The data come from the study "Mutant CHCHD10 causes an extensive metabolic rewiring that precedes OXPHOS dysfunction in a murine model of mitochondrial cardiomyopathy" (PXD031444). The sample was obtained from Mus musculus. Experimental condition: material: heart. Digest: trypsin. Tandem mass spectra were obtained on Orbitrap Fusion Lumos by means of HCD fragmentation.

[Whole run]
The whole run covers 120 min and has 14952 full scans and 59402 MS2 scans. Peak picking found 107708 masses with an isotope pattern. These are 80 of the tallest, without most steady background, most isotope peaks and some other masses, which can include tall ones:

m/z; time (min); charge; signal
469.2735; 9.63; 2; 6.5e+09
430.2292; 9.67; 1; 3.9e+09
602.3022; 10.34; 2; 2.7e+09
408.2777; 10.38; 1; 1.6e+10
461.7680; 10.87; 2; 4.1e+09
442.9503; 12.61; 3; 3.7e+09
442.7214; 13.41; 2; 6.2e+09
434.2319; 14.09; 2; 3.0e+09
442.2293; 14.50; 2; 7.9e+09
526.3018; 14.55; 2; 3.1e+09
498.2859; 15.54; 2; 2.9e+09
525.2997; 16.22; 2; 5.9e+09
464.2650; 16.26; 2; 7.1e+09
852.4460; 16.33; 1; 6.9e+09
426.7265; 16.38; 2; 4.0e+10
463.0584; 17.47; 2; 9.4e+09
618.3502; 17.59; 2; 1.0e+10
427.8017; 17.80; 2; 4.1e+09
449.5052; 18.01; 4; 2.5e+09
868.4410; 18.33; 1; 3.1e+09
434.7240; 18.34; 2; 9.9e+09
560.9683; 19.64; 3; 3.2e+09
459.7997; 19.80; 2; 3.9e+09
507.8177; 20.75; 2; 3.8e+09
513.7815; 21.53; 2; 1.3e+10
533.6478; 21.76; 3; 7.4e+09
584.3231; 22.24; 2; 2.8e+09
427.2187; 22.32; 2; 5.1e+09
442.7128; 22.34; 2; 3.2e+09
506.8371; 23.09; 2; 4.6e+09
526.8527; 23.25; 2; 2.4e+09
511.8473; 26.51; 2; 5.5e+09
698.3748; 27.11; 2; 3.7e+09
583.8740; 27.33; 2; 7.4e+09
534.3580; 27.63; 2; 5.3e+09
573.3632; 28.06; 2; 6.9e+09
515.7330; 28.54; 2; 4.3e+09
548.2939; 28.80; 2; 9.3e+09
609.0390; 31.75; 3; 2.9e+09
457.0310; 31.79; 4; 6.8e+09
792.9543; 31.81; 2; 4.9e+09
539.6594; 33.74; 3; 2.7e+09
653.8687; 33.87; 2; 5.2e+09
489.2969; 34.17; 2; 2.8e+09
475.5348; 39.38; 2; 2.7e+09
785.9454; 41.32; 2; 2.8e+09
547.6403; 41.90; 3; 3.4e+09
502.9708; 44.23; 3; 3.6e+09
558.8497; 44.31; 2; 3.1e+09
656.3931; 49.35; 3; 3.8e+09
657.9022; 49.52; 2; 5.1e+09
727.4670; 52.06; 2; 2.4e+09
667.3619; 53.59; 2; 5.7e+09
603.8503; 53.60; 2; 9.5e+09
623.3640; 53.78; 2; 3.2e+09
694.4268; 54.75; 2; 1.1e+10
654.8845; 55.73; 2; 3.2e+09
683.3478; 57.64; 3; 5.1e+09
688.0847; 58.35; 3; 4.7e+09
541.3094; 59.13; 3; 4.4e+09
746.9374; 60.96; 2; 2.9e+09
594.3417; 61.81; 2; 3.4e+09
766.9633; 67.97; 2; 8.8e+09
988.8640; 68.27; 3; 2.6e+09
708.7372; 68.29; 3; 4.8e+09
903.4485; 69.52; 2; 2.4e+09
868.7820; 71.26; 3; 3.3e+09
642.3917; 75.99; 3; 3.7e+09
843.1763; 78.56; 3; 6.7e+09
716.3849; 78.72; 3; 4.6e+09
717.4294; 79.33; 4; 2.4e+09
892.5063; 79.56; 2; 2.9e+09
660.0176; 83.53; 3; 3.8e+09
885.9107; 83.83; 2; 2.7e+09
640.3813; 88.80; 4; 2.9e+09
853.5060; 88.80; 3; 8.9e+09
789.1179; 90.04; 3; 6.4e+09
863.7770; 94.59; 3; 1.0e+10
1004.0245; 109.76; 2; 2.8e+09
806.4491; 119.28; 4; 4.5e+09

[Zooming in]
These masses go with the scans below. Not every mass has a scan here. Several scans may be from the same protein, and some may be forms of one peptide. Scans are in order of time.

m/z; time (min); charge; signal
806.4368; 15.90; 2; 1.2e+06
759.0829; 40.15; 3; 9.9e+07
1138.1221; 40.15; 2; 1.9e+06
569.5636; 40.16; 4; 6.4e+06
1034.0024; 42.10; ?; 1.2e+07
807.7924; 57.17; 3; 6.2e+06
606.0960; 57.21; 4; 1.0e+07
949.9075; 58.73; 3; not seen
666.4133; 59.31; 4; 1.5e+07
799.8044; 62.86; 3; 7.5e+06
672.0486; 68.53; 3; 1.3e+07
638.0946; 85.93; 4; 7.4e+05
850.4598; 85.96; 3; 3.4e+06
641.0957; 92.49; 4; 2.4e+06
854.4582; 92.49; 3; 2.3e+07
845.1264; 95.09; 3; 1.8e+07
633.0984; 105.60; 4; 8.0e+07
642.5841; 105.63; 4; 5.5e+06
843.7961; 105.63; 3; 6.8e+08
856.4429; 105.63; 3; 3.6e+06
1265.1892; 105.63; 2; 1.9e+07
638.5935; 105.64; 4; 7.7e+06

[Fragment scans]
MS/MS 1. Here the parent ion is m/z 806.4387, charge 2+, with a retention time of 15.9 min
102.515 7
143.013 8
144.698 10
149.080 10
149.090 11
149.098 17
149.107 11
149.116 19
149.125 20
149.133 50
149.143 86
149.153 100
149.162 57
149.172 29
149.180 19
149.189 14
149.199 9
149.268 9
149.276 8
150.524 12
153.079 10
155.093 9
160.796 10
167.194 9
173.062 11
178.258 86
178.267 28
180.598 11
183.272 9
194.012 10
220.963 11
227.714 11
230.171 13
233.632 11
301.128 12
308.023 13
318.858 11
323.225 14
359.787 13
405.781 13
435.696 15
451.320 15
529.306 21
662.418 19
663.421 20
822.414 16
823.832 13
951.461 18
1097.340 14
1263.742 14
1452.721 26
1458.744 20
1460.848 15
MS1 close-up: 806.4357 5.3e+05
Fragment ions: no ion series assigned
Proposed peptide: unidentified

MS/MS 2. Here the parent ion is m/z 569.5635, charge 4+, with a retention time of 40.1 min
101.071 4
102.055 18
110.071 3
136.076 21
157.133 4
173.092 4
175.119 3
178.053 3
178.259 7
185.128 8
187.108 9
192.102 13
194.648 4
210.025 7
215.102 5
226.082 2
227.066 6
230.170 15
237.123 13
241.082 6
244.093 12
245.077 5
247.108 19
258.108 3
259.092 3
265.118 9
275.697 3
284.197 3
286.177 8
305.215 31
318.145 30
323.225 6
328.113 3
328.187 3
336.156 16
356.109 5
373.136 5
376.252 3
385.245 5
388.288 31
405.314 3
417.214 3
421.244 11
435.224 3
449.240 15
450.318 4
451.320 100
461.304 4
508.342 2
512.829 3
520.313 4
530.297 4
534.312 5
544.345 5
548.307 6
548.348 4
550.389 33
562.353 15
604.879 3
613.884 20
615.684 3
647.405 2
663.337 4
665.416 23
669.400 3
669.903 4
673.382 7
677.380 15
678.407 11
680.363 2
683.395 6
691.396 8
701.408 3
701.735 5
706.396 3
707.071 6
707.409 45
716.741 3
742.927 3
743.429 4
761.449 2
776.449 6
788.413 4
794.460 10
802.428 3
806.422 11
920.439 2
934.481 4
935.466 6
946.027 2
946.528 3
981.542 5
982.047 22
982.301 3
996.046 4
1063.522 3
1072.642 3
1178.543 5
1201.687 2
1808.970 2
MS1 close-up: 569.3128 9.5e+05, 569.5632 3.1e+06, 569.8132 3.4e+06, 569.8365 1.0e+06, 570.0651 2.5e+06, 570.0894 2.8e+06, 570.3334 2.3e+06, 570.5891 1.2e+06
Fragment ions:
y1: 451.320
y2: 550.389
y2++: 275.697
y3: 665.416
y4: 794.460
y5++: 613.884
y6++: 678.407
y7++: 742.927
b2: 265.118
b3: 336.156
b4: 449.240
b5: 548.307
b6: 663.337
b8: 920.439
y3-H2O: 647.405
y4-H2O: 776.449
y5-H2O++: 604.879
y6-H2O++: 669.400
b2-H2O: 247.108
b3-H2O: 318.145
b5-H2O: 530.297
a2: 237.123
a4: 421.244
a5: 520.313
int AL-CO: 157.133
int TA: 173.092
int AL: 185.128
int VD-CO: 187.108
int VD: 215.102
int ED-H2O: 227.066
int EE-H2O: 241.082
int DQ: 244.093
int ED: 245.077
int QE: 258.108
int EE: 259.092
int ALV: 284.197
int TAL: 286.177
int LVD: 328.187
int DQE: 373.136
int TALV: 385.245
int EK(+304.21)-H2O: 544.345
int EK(+304.21): 562.353
int EEK(+304.21)-H2O: 673.382
int K(+304.21)ED: 677.380
int EEK(+304.21): 691.396
int EK(+304.21)ED: 806.422
immonium Q: 101.071
immonium E: 102.055
immonium Y: 136.076
whole tag: 305.215
y6-H2O++ 13C: 669.903
y7++ 13C: 743.429
Proposed peptide: YTALVDQEEK(+304.21)EDVK(+304.21)
Assignment confidence: almost certain, 99%
Next best: none found
Protein: ATP synthase peripheral stalk subunit d, mitochondrial (Atp5pd, Q9DCX2)

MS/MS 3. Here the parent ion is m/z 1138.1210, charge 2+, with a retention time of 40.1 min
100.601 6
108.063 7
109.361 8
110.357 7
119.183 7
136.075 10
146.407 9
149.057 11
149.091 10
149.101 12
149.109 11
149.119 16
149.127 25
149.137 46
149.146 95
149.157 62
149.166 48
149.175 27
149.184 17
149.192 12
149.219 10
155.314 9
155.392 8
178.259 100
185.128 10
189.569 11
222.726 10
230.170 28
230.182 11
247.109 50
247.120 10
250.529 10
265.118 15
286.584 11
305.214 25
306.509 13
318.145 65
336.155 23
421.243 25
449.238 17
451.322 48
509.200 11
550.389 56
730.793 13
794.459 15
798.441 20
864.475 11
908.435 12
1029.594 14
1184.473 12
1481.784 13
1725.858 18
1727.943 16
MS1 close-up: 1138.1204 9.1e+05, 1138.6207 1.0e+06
The same neutral mass as scan 2, at another charge and at about the same time. Shared peaks include that scan's b2, b3, b4, y1, y2 and y4.
Fragment ions:
y1: 451.322
y2: 550.389
y4: 794.459
y9: 1727.943
y9++: 864.475
b2: 265.118
b3: 336.155
b4: 449.238
b10: 1481.784
b12: 1725.858
y8-NH3++: 798.441
b2-H2O: 247.109
b3-H2O: 318.145
a4: 421.243
immonium Y: 136.075
whole tag: 305.214
Proposed peptide: YTALVDQEEK(+304.21)EDVK(+304.21)
Assignment confidence: almost certain, 99%
Next best: none found
Protein: ATP synthase peripheral stalk subunit d, mitochondrial (Atp5pd, Q9DCX2)

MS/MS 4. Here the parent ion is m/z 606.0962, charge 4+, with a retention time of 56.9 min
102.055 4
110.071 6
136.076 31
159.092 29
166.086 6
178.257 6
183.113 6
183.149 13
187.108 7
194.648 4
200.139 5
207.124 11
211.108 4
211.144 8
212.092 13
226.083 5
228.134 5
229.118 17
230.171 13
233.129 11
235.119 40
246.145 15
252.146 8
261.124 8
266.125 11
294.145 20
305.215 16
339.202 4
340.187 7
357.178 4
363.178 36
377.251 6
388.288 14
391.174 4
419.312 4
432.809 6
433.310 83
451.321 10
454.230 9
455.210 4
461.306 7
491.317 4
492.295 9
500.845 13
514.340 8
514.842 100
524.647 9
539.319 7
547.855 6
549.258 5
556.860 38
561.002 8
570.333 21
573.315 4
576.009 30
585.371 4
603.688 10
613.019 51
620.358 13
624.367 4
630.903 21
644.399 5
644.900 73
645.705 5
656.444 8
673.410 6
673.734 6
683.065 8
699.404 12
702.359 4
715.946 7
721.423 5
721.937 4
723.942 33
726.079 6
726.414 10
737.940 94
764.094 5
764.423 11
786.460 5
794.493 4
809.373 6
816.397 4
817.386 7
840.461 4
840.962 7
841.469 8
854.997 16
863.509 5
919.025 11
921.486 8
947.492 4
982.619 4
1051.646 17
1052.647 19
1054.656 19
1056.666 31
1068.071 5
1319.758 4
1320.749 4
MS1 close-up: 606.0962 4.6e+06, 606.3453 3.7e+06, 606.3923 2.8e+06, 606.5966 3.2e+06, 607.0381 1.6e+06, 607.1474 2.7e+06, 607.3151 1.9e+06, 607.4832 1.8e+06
Fragment ions:
y2: 246.145
y8: 947.492
b1: 433.310
b3++: 514.842
b5++: 644.900
b6++: 737.940
b6+++: 492.295
b7++: 786.460
b7+++: 524.647
b8++: 854.997
b8+++: 570.333
b9++: 919.025
b9+++: 613.019
b11+++: 683.065
b12+++: 726.079
b13+++: 764.094
y2-H2O: 228.134
y2-NH3: 229.118
y3-H2O: 357.178
int PI-CO: 183.149
int PH-CO: 207.124
int PI: 211.144
int YP-CO: 233.129
int PH: 235.119
int YP: 261.124
int HQ: 266.125
int QPI: 339.202
int PIE: 340.187
int PHQ: 363.178
int PIEN: 454.230
int WPHQ: 549.258
int PHQPI: 573.315
int PHQPIE: 702.359
int PYWPHQ: 809.373
immonium E: 102.055
immonium H: 110.071
immonium Y: 136.076
immonium W: 159.092
whole tag: 305.215
b12+++ 13C: 726.414
b13+++ 13C: 764.423
Proposed peptide: (+304.21)-KK(+304.21)YPYWPHQPIENL
Assignment confidence: highly likely, 85%
Next best: none found
Protein: ATP synthase peripheral stalk subunit d, mitochondrial (Atp5pd, Q9DCX2)

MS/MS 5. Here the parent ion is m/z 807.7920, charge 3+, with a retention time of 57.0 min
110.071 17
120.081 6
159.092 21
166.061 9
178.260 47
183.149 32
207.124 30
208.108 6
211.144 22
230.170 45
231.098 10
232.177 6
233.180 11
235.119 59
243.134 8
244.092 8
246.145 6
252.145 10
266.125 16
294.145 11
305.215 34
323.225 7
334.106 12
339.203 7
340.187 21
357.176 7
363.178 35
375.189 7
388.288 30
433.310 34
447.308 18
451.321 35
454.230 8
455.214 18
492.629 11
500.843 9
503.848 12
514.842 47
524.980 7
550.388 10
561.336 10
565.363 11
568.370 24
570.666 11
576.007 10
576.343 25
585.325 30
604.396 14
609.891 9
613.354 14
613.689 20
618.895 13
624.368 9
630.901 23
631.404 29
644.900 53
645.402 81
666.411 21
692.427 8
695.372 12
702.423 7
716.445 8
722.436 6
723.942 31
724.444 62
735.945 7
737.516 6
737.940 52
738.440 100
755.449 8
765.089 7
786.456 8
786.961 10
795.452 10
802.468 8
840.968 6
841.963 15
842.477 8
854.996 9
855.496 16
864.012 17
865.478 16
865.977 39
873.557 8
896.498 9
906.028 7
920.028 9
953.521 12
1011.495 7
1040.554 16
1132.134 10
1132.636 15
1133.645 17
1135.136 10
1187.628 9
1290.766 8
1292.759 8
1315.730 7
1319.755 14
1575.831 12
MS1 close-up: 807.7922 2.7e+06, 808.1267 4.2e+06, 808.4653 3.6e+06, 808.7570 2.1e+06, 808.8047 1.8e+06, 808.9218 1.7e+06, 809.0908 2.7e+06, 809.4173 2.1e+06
The same neutral mass as scan 4, at another charge and at about the same time. A modification may sit on another residue here, which would move the fragments between the two sites. Shared peaks include scan 4's b3++, b5++, b6++, b8++ and y2.
Fragment ions:
y2: 246.145
y3: 375.189
y5: 585.325
b2++: 433.310
b3++: 514.842
b5++: 644.900
b6++: 737.940
b8++: 854.996
y3-H2O: 357.176
y6-H2O: 695.372
immonium H: 110.071
immonium W: 159.092
whole tag: 305.215
b5++ 13C: 645.402
b8++ 13C: 855.496
Proposed peptide: K(+304.21)K(+304.21)YPYWPHQPIENL
Assignment confidence: more likely than not, 65%
Next best: (+304.21)-KK(+304.21)YPYWPHQPIENL (less likely, 30%)
The site of the modification is ambiguous.
Protein: ATP synthase peripheral stalk subunit d, mitochondrial (Atp5pd, Q9DCX2)

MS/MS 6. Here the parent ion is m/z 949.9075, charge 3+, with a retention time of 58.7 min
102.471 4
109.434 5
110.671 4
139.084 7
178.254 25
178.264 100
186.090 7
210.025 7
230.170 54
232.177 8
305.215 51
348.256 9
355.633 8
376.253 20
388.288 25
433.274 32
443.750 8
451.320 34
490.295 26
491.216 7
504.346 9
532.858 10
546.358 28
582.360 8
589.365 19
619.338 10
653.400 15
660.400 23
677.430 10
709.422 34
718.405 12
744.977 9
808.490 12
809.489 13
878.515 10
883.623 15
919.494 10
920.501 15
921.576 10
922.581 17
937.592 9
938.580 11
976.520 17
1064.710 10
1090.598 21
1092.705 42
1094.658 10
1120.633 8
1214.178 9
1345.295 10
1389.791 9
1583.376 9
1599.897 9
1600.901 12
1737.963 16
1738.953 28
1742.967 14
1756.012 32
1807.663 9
Fragment ions:
y1: 451.320
y2: 883.623
y6: 1389.791
y10: 1756.012
y10++: 878.515
y11++: 1094.658
b1: 376.253
b2: 490.295
b3: 589.365
b4: 660.400
b5: 1092.705
a1: 348.256
a5: 1064.710
int FEK(+304.21): 709.422
whole tag: 305.215
Proposed peptide: (+304.21)-ANVAK(+304.21)PGLVDDFEK(+304.21)K(+304.21)
Assignment confidence: almost certain, 99%
Next best: none found
Protein: ATP synthase peripheral stalk subunit d, mitochondrial (Atp5pd, Q9DCX2)

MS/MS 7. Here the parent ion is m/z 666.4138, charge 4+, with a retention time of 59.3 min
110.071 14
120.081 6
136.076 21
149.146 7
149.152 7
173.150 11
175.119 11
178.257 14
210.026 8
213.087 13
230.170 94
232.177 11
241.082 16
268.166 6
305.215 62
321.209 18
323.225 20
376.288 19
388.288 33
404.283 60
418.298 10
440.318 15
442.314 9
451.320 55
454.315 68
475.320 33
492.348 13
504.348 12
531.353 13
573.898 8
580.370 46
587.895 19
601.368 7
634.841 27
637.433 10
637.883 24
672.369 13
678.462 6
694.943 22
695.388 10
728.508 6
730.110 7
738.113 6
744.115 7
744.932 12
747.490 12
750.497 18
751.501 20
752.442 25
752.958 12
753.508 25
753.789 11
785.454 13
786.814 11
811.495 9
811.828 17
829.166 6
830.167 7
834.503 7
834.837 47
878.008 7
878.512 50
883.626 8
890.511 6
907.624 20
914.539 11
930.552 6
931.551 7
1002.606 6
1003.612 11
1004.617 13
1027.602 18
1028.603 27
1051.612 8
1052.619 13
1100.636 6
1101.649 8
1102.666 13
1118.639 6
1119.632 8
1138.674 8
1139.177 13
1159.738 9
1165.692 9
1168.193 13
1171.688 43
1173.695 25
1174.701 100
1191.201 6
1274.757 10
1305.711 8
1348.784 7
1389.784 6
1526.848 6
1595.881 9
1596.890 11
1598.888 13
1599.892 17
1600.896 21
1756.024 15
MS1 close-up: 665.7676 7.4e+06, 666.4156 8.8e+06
Against scan 6, the neutral mass is about 185.07 Da lighter. Shared peaks include scan 6's y1, y2, y6, y10 and y10++. Moved by the same mass: that scan's b3 to 404.283 (b1 here), b4 to 475.320 (b2 here), b5 to 907.624 (b3 here).
Fragment ions:
y1: 451.320
y2: 883.626
y2++: 442.314
y4: 1159.738
y4++: 580.370
y5: 1274.757
y5++: 637.883
y6: 1389.784
y7++: 744.932
y10: 1756.024
y10++: 878.512
y11+++: 730.110
y12+++: 753.789
b1: 404.283
b2: 475.320
b3: 907.624
b3++: 454.315
b5++: 531.353
b6++: 587.895
b7++: 637.433
b8++: 694.943
b11++: 890.511
b12+++: 738.113
a1: 376.288
int PGL: 268.166
immonium F: 120.081
whole tag: 305.215
Proposed peptide: (+304.21)-VAK(+304.21)PGLVDDFEK(+304.21)K(+304.21)
Assignment confidence: almost certain, 99%
Next best: none found
Protein: ATP synthase peripheral stalk subunit d, mitochondrial (Atp5pd, Q9DCX2)

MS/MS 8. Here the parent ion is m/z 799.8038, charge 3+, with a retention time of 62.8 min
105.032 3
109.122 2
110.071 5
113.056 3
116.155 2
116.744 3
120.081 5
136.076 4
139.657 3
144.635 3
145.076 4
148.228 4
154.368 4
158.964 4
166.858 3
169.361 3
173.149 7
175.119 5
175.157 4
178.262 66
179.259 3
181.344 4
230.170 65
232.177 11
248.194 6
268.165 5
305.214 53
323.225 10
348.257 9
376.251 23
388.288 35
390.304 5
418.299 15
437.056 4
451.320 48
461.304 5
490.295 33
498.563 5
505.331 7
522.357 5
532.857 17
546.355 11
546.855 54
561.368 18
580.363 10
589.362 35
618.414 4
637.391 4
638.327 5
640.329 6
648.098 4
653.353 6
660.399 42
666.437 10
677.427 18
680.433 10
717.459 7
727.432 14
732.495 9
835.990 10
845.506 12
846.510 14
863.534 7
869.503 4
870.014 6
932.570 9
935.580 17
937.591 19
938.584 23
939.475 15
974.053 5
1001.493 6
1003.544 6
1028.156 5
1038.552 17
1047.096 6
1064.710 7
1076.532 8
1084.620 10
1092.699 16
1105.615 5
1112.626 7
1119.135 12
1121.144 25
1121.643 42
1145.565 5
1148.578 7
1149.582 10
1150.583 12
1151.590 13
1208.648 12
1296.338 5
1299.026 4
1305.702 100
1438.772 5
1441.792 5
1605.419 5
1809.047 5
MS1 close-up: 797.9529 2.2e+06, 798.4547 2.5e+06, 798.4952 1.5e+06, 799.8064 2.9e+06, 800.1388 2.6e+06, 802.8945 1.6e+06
Fragment ions:
y1: 451.320
y2: 580.363
y3: 727.432
y5: 939.475
y6: 1038.552
y8: 1208.648
y9: 1305.702
y9++: 653.353
y10++: 869.503
y11: 1809.047
b1: 376.251
b2: 490.295
b3: 589.362
b4: 660.399
b5: 1092.699
b5++: 546.855
b8++: 680.433
b11++: 835.990
b13++: 974.053
a1: 348.257
a3: 561.368
a5: 1064.710
int PGL: 268.165
int NVAK(+304.21): 717.459
immonium F: 120.081
whole tag: 305.214
Proposed peptide: (+304.21)-ANVAK(+304.21)PGLVD(-18.01)DFEK(+304.21)
Assignment confidence: about even, 45%
Next best: (+304.21)-ANVAK(+304.21)PGLVDD(-18.01)FEK(+304.21) (about even, 45%)
The site of the modification is ambiguous.
Protein: ATP synthase peripheral stalk subunit d, mitochondrial (Atp5pd, Q9DCX2)

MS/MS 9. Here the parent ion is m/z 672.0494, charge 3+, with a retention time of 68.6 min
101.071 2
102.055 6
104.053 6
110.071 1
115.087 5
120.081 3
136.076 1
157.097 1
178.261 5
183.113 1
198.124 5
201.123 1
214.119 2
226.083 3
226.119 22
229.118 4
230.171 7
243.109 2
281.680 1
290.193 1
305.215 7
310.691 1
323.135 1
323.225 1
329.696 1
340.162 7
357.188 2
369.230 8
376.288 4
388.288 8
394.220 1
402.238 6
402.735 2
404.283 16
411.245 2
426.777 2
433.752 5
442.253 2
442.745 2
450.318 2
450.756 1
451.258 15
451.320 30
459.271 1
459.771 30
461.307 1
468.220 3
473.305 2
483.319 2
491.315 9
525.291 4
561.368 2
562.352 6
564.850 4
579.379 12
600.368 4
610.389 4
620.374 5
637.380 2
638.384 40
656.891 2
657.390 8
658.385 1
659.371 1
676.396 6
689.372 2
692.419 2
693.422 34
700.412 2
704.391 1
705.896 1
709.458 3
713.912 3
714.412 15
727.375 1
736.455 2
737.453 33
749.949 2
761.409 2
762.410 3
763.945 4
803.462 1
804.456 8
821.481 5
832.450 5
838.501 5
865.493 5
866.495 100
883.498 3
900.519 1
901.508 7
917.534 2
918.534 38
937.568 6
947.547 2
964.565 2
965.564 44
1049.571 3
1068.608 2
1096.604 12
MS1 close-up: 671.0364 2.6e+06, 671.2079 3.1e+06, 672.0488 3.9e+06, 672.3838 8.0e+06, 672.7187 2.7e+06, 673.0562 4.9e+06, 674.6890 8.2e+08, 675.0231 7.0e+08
Fragment ions:
y1: 451.320
y2: 579.379
y2++: 290.193
y3: 693.422
y4: 821.481
y4++: 411.245
y5: 918.534
y5++: 459.771
y6: 1049.571
y6++: 525.291
y10++: 762.410
b1: 404.283
b2: 491.315
b3: 638.384
b4: 737.453
b5: 866.495
b6: 965.564
b7: 1096.604
y2-H2O: 561.368
y2-NH3: 562.352
y2-NH3++: 281.680
y3-NH3: 676.396
y4-NH3: 804.456
y4-NH3++: 402.735
y5-NH3: 901.508
y5-NH3++: 451.258
b2-H2O: 473.305
b3-H2O: 620.374
b6-H2O: 947.547
a1: 376.288
a3: 610.389
a4: 709.458
a5: 838.501
a6: 937.568
a7: 1068.608
int PQ-CO: 198.124
int VE-CO: 201.123
int PQ: 226.119
int VE: 229.118
int QN: 243.109
int PQN: 340.162
int PQNQ: 468.220
immonium Q: 101.071
immonium E: 102.055
immonium M: 104.053
immonium F: 120.081
whole tag: 305.215
Proposed peptide: (+304.21)-VSFVEVMPQNQK(+304.21)
Assignment confidence: almost certain, 99%
Next best: none found
Protein: ATP synthase peripheral stalk subunit d, mitochondrial (Atp5pd, Q9DCX2)

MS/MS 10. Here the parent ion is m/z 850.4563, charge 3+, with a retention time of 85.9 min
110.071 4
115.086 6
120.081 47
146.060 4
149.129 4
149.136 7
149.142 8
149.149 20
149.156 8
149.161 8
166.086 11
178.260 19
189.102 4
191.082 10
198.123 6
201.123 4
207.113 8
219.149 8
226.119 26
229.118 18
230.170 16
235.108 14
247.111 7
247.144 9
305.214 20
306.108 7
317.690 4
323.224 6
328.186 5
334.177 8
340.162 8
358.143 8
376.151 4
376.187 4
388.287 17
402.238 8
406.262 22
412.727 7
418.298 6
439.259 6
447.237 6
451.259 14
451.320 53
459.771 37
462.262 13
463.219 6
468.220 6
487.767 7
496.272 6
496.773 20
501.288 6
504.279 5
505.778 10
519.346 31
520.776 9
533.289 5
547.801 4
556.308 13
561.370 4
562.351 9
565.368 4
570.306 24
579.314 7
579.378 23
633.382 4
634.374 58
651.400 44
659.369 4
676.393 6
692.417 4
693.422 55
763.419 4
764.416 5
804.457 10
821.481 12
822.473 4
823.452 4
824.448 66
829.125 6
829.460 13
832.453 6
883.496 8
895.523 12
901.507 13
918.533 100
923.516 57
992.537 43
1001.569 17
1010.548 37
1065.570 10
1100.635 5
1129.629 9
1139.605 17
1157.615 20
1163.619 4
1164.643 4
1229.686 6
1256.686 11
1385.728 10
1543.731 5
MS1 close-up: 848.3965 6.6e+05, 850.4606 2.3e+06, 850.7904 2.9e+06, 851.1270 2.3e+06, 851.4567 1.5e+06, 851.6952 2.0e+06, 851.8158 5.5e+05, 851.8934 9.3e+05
Relative to scan 9, the neutral mass is about 535.22 Da heavier. Recurring here: that scan's y1, y2, y3, y4, y5 and y5++.
Fragment ions:
y1: 451.320
y2: 579.378
y3: 693.422
y4: 821.481
y5: 918.533
y5++: 459.771
y6: 1065.570
y6++: 533.289
y7: 1164.643
b1: 406.262
b2: 519.346
b3: 634.374
b4: 824.448
b5: 923.516
b6: 1010.548
b7: 1157.615
b8: 1256.686
b9: 1385.728
y2-H2O: 561.370
y2-NH3: 562.351
y3-NH3: 676.393
y4-NH3: 804.457
y5-NH3: 901.507
y5-NH3++: 451.259
y6-CH4SO: 1001.569
y6-CH4SO++: 501.288
y7-CH4SO: 1100.635
y8-CH4SO: 1229.686
b6-H2O: 992.537
b7-H2O: 1139.605
a5: 895.523
a7: 1129.629
prec-CH4SO+++: 829.125
int PQ-CO: 198.123
int ID-CO: 201.123
int SF-CO: 207.113
int FV-CO: 219.149
int PQ: 226.119
int ID: 229.118
int SF: 235.108
int VM(+15.99): 247.111
int FV: 247.144
int DW(+3.99): 306.108
int VEV: 328.186
int VSF: 334.177
int PQN: 340.162
int EVM(+15.99)-H2O: 358.143
int EVM(+15.99): 376.151
int FVE: 376.187
int SFVE: 463.219
int PQNQ: 468.220
immonium F: 120.081
whole tag: 305.214
prec-CH4SO+++ 13C: 829.460
Proposed peptide: (+304.21)-TIDW(+3.99)VSFVEVM(+15.99)PQNQK(+304.21)
Assignment confidence: highly likely, 90%
Next best: none found
Protein: ATP synthase peripheral stalk subunit d, mitochondrial (Atp5pd, Q9DCX2)

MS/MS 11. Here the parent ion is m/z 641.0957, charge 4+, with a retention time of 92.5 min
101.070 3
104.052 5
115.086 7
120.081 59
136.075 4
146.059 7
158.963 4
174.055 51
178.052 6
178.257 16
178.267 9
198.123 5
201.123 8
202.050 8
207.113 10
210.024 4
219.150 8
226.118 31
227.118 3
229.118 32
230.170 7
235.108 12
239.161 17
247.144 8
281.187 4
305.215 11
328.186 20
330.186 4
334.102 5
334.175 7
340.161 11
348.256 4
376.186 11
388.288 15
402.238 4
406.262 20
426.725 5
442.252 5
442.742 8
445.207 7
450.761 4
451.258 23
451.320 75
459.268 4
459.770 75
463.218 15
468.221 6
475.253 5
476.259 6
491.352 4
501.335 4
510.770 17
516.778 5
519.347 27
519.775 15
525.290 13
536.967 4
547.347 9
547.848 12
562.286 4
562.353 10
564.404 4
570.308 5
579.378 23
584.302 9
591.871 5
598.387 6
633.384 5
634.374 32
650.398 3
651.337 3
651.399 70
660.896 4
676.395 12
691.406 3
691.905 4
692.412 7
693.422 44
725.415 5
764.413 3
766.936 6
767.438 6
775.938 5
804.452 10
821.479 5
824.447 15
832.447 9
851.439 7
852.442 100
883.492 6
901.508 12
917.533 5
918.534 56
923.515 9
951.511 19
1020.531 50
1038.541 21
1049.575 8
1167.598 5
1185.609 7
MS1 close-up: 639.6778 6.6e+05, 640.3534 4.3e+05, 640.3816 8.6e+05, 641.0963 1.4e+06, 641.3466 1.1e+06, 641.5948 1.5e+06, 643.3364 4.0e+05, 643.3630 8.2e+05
Against scan 9, this peptide measures about 547.23 Da heavier. Recurring here: scan 9's y1, y2, y3, y4, y5, y5++, y6 and y6++. Shifted by that mass: that scan's b1 to 951.511 (b5 here), b2 to 1038.541 (b6 here), b3 to 1185.609 (b7 here).
Fragment ions:
y1: 451.320
y2: 579.378
y3: 693.422
y4: 821.479
y5: 918.534
y5++: 459.770
y6: 1049.575
y6++: 525.290
b1: 406.262
b2: 519.347
b3: 634.374
b4: 852.442
b5: 951.511
b6: 1038.541
b7: 1185.609
y2-NH3: 562.353
y3-NH3: 676.395
y4-NH3: 804.452
y5-NH3: 901.508
y5-NH3++: 451.258
y6-NH3++: 516.778
b2-H2O: 501.335
b6-H2O: 1020.531
b7-H2O: 1167.598
a2: 491.352
a4: 824.447
a5: 923.515
int PQ-CO: 198.123
int ID-CO: 201.123
int SF-CO: 207.113
int FV-CO: 219.150
int PQ: 226.118
int ID: 229.118
int SF: 235.108
int FV: 247.144
int VEV: 328.186
int DW(+31.99): 334.102
int VSF: 334.175
int PQN: 340.161
int FVE: 376.186
int SFVE: 463.218
int PQNQ: 468.221
int FVEV: 475.253
immonium Q: 101.070
immonium M: 104.052
immonium F: 120.081
whole tag: 305.215
Proposed peptide: (+304.21)-TIDW(+31.99)VSFVEVMPQNQK(+304.21)
Assignment confidence: highly likely, 90%
Next best: none found
Protein: ATP synthase peripheral stalk subunit d, mitochondrial (Atp5pd, Q9DCX2)

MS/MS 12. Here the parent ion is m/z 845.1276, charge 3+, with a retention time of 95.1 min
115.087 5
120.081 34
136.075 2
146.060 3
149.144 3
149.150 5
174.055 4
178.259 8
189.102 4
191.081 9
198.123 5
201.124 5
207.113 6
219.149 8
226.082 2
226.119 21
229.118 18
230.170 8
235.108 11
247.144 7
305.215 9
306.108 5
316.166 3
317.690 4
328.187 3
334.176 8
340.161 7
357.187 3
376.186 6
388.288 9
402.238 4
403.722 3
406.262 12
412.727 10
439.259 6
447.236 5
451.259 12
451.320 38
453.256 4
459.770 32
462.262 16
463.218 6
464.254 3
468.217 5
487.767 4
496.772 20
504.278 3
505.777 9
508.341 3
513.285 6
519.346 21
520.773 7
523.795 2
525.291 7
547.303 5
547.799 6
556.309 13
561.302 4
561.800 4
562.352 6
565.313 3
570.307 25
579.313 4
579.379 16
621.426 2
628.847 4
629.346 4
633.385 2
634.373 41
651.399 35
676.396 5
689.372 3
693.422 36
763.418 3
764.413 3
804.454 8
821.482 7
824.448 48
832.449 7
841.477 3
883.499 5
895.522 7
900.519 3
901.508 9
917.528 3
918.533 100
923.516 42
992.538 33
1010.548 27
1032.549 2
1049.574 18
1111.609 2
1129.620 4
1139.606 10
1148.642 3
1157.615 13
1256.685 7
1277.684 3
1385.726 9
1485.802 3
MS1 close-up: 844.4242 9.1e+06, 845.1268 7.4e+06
Relative to scan 10, the neutral mass is about 15.99 Da lighter. The peaks in common include that scan's b8, b9, y1, y2, y3, y4, y5 and y5++. Shifted by that mass, divided by the ion's charge: scan 10's y6 to 1049.574, y6++ to 525.291, y7 to 1148.642.
Fragment ions:
y1: 451.320
y2: 579.379
y3: 693.422
y4: 821.482
y5: 918.533
y5++: 459.770
y6: 1049.574
y6++: 525.291
y7: 1148.642
y8: 1277.684
b1: 406.262
b2: 519.346
b3: 634.373
b4: 824.448
b5: 923.516
b6: 1010.548
b7: 1157.615
b8: 1256.685
b9: 1385.726
y2-NH3: 562.352
y3-NH3: 676.396
y4-NH3: 804.454
y5-NH3: 901.508
y5-NH3++: 451.259
y6-NH3: 1032.549
b6-H2O: 992.538
b7-H2O: 1139.606
a5: 895.522
a7: 1129.620
int PQ-CO: 198.123
int ID-CO: 201.124
int SF-CO: 207.113
int FV-CO: 219.149
int PQ: 226.119
int ID: 229.118
int SF: 235.108
int FV: 247.144
int DW(+3.99): 306.108
int VSF-H2O: 316.166
int VEV: 328.187
int VSF: 334.176
int PQN: 340.161
int FVE: 376.186
int SFVE: 463.218
int PQNQ: 468.217
immonium F: 120.081
whole tag: 305.215
Proposed peptide: (+304.21)-TIDW(+3.99)VSFVEVMPQNQK(+304.21)
Assignment confidence: highly likely, 90%
Next best: none found
Protein: ATP synthase peripheral stalk subunit d, mitochondrial (Atp5pd, Q9DCX2)

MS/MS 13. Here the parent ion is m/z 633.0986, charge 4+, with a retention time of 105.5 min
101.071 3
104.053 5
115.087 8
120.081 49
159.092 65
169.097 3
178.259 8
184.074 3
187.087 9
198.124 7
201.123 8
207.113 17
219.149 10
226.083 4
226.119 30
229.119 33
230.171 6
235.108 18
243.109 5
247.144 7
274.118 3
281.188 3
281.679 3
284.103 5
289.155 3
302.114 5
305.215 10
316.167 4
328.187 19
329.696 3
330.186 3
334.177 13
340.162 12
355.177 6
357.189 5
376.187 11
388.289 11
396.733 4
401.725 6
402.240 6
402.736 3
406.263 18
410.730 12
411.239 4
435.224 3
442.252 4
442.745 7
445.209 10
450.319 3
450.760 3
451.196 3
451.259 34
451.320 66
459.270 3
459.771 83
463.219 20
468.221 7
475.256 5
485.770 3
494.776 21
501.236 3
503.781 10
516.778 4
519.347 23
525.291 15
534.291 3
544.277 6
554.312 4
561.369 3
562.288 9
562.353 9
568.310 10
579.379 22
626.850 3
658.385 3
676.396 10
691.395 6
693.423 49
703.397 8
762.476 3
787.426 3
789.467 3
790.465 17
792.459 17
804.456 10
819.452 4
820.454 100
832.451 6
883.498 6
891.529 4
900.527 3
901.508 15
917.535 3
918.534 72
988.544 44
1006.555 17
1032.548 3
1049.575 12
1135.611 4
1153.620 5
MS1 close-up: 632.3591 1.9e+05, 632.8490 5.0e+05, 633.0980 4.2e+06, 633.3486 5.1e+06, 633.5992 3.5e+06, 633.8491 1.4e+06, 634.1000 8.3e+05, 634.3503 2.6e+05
Relative to scan 12, this peptide measures about 4.00 Da lighter. The peaks in common include scan 12's b2, y1, y2, y3, y5, y5++, y6 and y6++. Shifted by that mass: that scan's b4 to 820.454, b6 to 1006.555, b7 to 1153.620.
Fragment ions:
y1: 451.320
y2: 579.379
y3: 693.423
y5: 918.534
y5++: 459.771
y6: 1049.575
y6++: 525.291
b1: 406.263
b2: 519.347
b4: 820.454
b6: 1006.555
b7: 1153.620
y2-H2O: 561.369
y2-NH3: 562.353
y2-NH3++: 281.679
y3-NH3: 676.396
y4-NH3: 804.456
y5-NH3++: 451.259
y6-NH3: 1032.548
y6-NH3++: 516.778
b5-H2O: 901.508
b6-H2O: 988.544
b7-H2O: 1135.611
a4: 792.459
int PQ-CO: 198.124
int ID-CO: 201.123
int SF-CO: 207.113
int FV-CO: 219.149
int PQ: 226.119
int ID: 229.119
int SF: 235.108
int QN: 243.109
int FV: 247.144
int DW-CO: 274.118
int DW: 302.114
int VSF-H2O: 316.167
int VEV: 328.187
int VSF: 334.177
int PQN: 340.162
int FVE: 376.187
int SFVE: 463.219
int PQNQ: 468.221
int FVEV: 475.256
immonium Q: 101.071
immonium M: 104.053
immonium F: 120.081
immonium W: 159.092
whole tag: 305.215
Proposed peptide: (+304.21)-TIDWVSFVEVMPQNQK(+304.21)
Assignment confidence: almost certain, 99%
Next best: none found
Protein: ATP synthase peripheral stalk subunit d, mitochondrial (Atp5pd, Q9DCX2)

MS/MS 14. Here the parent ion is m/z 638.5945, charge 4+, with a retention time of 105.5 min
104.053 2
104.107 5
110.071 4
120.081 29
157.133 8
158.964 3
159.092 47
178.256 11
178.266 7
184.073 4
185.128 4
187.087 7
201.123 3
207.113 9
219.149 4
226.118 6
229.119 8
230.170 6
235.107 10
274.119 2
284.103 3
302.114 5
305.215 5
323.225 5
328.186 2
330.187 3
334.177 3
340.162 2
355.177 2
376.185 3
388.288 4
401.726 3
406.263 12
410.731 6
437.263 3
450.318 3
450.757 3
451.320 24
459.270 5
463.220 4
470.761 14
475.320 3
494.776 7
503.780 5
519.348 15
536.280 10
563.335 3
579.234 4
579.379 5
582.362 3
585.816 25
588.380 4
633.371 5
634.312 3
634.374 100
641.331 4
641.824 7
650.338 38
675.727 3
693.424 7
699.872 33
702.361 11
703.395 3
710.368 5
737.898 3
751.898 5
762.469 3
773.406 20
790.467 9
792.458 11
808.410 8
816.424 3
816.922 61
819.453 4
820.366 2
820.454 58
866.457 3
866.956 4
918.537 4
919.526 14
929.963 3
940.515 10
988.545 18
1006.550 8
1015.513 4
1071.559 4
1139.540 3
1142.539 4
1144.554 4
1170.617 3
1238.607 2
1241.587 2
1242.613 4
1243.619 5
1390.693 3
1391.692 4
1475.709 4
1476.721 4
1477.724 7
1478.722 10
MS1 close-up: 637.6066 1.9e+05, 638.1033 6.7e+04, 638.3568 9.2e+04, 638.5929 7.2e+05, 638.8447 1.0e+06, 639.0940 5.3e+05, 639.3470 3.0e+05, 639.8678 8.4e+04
Fragment ions: no ion series assigned
Proposed peptide: unassigned

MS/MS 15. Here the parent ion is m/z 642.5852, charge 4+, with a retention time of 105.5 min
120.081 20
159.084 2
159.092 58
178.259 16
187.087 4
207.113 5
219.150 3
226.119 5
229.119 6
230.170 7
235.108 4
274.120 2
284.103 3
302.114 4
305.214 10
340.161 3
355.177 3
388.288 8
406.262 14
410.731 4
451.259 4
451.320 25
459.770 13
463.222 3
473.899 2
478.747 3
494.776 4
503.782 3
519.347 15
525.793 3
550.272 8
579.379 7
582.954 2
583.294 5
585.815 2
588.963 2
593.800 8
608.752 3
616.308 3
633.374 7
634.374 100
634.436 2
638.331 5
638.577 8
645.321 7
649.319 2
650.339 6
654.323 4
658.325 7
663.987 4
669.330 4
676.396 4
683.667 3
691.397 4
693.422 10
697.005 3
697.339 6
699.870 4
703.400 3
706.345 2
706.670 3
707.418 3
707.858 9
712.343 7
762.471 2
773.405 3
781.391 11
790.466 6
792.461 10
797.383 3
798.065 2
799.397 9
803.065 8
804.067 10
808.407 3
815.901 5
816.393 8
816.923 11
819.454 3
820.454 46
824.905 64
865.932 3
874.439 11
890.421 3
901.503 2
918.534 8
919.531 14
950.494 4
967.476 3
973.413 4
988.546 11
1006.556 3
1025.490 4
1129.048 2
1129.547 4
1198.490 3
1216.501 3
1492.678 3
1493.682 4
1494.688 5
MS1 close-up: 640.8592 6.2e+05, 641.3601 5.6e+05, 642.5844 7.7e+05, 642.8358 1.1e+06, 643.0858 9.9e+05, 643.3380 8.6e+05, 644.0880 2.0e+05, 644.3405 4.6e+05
Against scan 13, this peptide measures about 37.95 Da heavier. Recurring here: scan 13's b2, b4, b6, y1, y2, y3, y5 and y5++.
Fragment ions:
y1: 451.320
y2: 579.379
y3: 693.422
y5: 918.534
y5++: 459.770
y8++: 658.325
y9++: 707.858
y10++: 781.391
y11++: 824.905
y12++: 874.439
y13++: 967.476
b1: 406.262
b2: 519.347
b3: 634.374
b4: 820.454
b6: 1006.556
y3-NH3: 676.396
y5-NH3++: 451.259
y8-H2O++: 649.319
y11-H2O++: 815.901
y11-NH3++: 816.393
y12-NH3++: 865.932
b5-H2O: 901.503
b6-H2O: 988.546
a4: 792.461
prec-NH3++++: 638.331
int SF-CO: 207.113
int PQ: 226.119
int ID: 229.119
int SF: 235.108
int DW-CO: 274.120
int DW: 302.114
int PQN: 340.161
immonium F: 120.081
immonium W: 159.092
whole tag: 305.214
prec-NH3++++ 13C: 638.577
Proposed peptide: (+304.21)-TIDWVSFVEVMPQNQK(+304.21), carrying a calcium ion in place of two protons (+37.947 Da) at an undetermined site
Assignment confidence: highly likely, 90%
Next best: none found
Protein: ATP synthase peripheral stalk subunit d, mitochondrial (Atp5pd, Q9DCX2)

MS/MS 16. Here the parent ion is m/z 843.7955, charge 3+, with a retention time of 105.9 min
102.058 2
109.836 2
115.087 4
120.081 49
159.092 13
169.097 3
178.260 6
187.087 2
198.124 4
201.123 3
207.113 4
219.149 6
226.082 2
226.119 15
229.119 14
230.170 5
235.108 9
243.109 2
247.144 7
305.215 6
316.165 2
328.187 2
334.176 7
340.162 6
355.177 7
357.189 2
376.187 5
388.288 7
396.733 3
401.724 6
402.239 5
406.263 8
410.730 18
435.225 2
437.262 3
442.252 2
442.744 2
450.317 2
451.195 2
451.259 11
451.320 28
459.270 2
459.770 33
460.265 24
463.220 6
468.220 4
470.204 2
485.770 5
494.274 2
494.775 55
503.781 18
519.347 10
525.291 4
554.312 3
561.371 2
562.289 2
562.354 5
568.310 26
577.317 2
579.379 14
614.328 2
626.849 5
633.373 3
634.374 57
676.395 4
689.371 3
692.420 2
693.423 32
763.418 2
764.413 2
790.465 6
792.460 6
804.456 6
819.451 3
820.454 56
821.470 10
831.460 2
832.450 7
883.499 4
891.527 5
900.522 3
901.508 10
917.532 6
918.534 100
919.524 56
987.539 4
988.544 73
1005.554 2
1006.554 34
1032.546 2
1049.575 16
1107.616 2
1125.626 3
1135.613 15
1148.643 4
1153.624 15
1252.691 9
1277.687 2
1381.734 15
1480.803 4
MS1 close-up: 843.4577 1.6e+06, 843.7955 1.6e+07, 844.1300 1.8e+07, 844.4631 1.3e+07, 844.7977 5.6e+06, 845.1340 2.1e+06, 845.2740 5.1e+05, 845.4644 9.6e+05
The same neutral mass as scan 13, at another charge and at about the same time. Recurring here: scan 13's b7, y1, y2, y3, y5, y5++, y6 and y6++.
Fragment ions:
y1: 451.320
y2: 579.379
y3: 693.423
y5: 918.534
y5++: 459.770
y6: 1049.575
y6++: 525.291
y7: 1148.643
y8: 1277.687
b1: 406.263
b2: 519.347
b3: 634.374
b4: 820.454
b5: 919.524
b6: 1006.554
b7: 1153.624
b8: 1252.691
b9: 1381.734
b10: 1480.803
y2-H2O: 561.371
y2-NH3: 562.354
y3-NH3: 676.395
y4-NH3: 804.456
y5-NH3++: 451.259
y6-NH3: 1032.546
b5-H2O: 901.508
b6-H2O: 988.544
b7-H2O: 1135.613
a4: 792.460
a5: 891.527
a7: 1125.626
int PQ-CO: 198.124
int ID-CO: 201.123
int SF-CO: 207.113
int FV-CO: 219.149
int PQ: 226.119
int ID: 229.119
int SF: 235.108
int QN: 243.109
int FV: 247.144
int VSF-H2O: 316.165
int VEV: 328.187
int VSF: 334.176
int PQN: 340.162
int FVE: 376.187
int SFVE: 463.220
int PQNQ: 468.220
immonium F: 120.081
immonium W: 159.092
whole tag: 305.215
Proposed peptide: (+304.21)-TIDWVSFVEVMPQNQK(+304.21)
Assignment confidence: almost certain, 99%
Next best: none found
Protein: ATP synthase peripheral stalk subunit d, mitochondrial (Atp5pd, Q9DCX2)

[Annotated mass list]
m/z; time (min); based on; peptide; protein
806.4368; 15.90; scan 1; no label; -
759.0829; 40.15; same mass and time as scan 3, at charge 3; YTALVDQEEK(+304.21)EDVK(+304.21); Atp5pd
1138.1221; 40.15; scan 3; YTALVDQEEK(+304.21)EDVK(+304.21); Atp5pd
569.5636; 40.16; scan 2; YTALVDQEEK(+304.21)EDVK(+304.21); Atp5pd
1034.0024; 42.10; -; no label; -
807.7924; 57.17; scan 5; K(+304.21)K(+304.21)YPYWPHQPIENL (site uncertain); Atp5pd
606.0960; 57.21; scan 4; (+304.21)-KK(+304.21)YPYWPHQPIENL; Atp5pd
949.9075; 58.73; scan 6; (+304.21)-ANVAK(+304.21)PGLVDDFEK(+304.21)K(+304.21); Atp5pd
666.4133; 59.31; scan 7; (+304.21)-VAK(+304.21)PGLVDDFEK(+304.21)K(+304.21); Atp5pd
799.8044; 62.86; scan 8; (+304.21)-ANVAK(+304.21)PGLVD(-18.01)DFEK(+304.21) (site uncertain); Atp5pd
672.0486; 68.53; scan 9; (+304.21)-VSFVEVMPQNQK(+304.21); Atp5pd
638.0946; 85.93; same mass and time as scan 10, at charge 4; (+304.21)-TIDW(+3.99)VSFVEVM(+15.99)PQNQK(+304.21); Atp5pd
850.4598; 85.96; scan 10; (+304.21)-TIDW(+3.99)VSFVEVM(+15.99)PQNQK(+304.21); Atp5pd
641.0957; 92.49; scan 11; (+304.21)-TIDW(+31.99)VSFVEVMPQNQK(+304.21); Atp5pd
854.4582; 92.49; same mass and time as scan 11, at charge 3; (+304.21)-TIDW(+31.99)VSFVEVMPQNQK(+304.21); Atp5pd
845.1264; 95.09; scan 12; (+304.21)-TIDW(+3.99)VSFVEVMPQNQK(+304.21); Atp5pd
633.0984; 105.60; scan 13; (+304.21)-TIDWVSFVEVMPQNQK(+304.21); Atp5pd
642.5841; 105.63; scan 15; (+304.21)-TIDWVSFVEVMPQNQK(+304.21), carrying a calcium ion in place of two protons (+37.947 Da) at an undetermined site; Atp5pd
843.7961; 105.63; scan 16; (+304.21)-TIDWVSFVEVMPQNQK(+304.21); Atp5pd
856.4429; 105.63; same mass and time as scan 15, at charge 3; (+304.21)-TIDWVSFVEVMPQNQK(+304.21) + a calcium ion in place of two protons (+37.947 Da) (site open); Atp5pd
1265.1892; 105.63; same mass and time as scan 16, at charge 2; (+304.21)-TIDWVSFVEVMPQNQK(+304.21); Atp5pd
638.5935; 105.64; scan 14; no label; -

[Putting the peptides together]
- Scans 2, 3, 4, 5, 6, 7, 8, 9, 10, 11, 12, 13, 15 and 16: 7 peptides of ATP synthase peripheral stalk subunit d, mitochondrial (Atp5pd, Q9DCX2). These scans cover residues 10-25, 59-73, 86-99 and 148-161 of its 161 residues.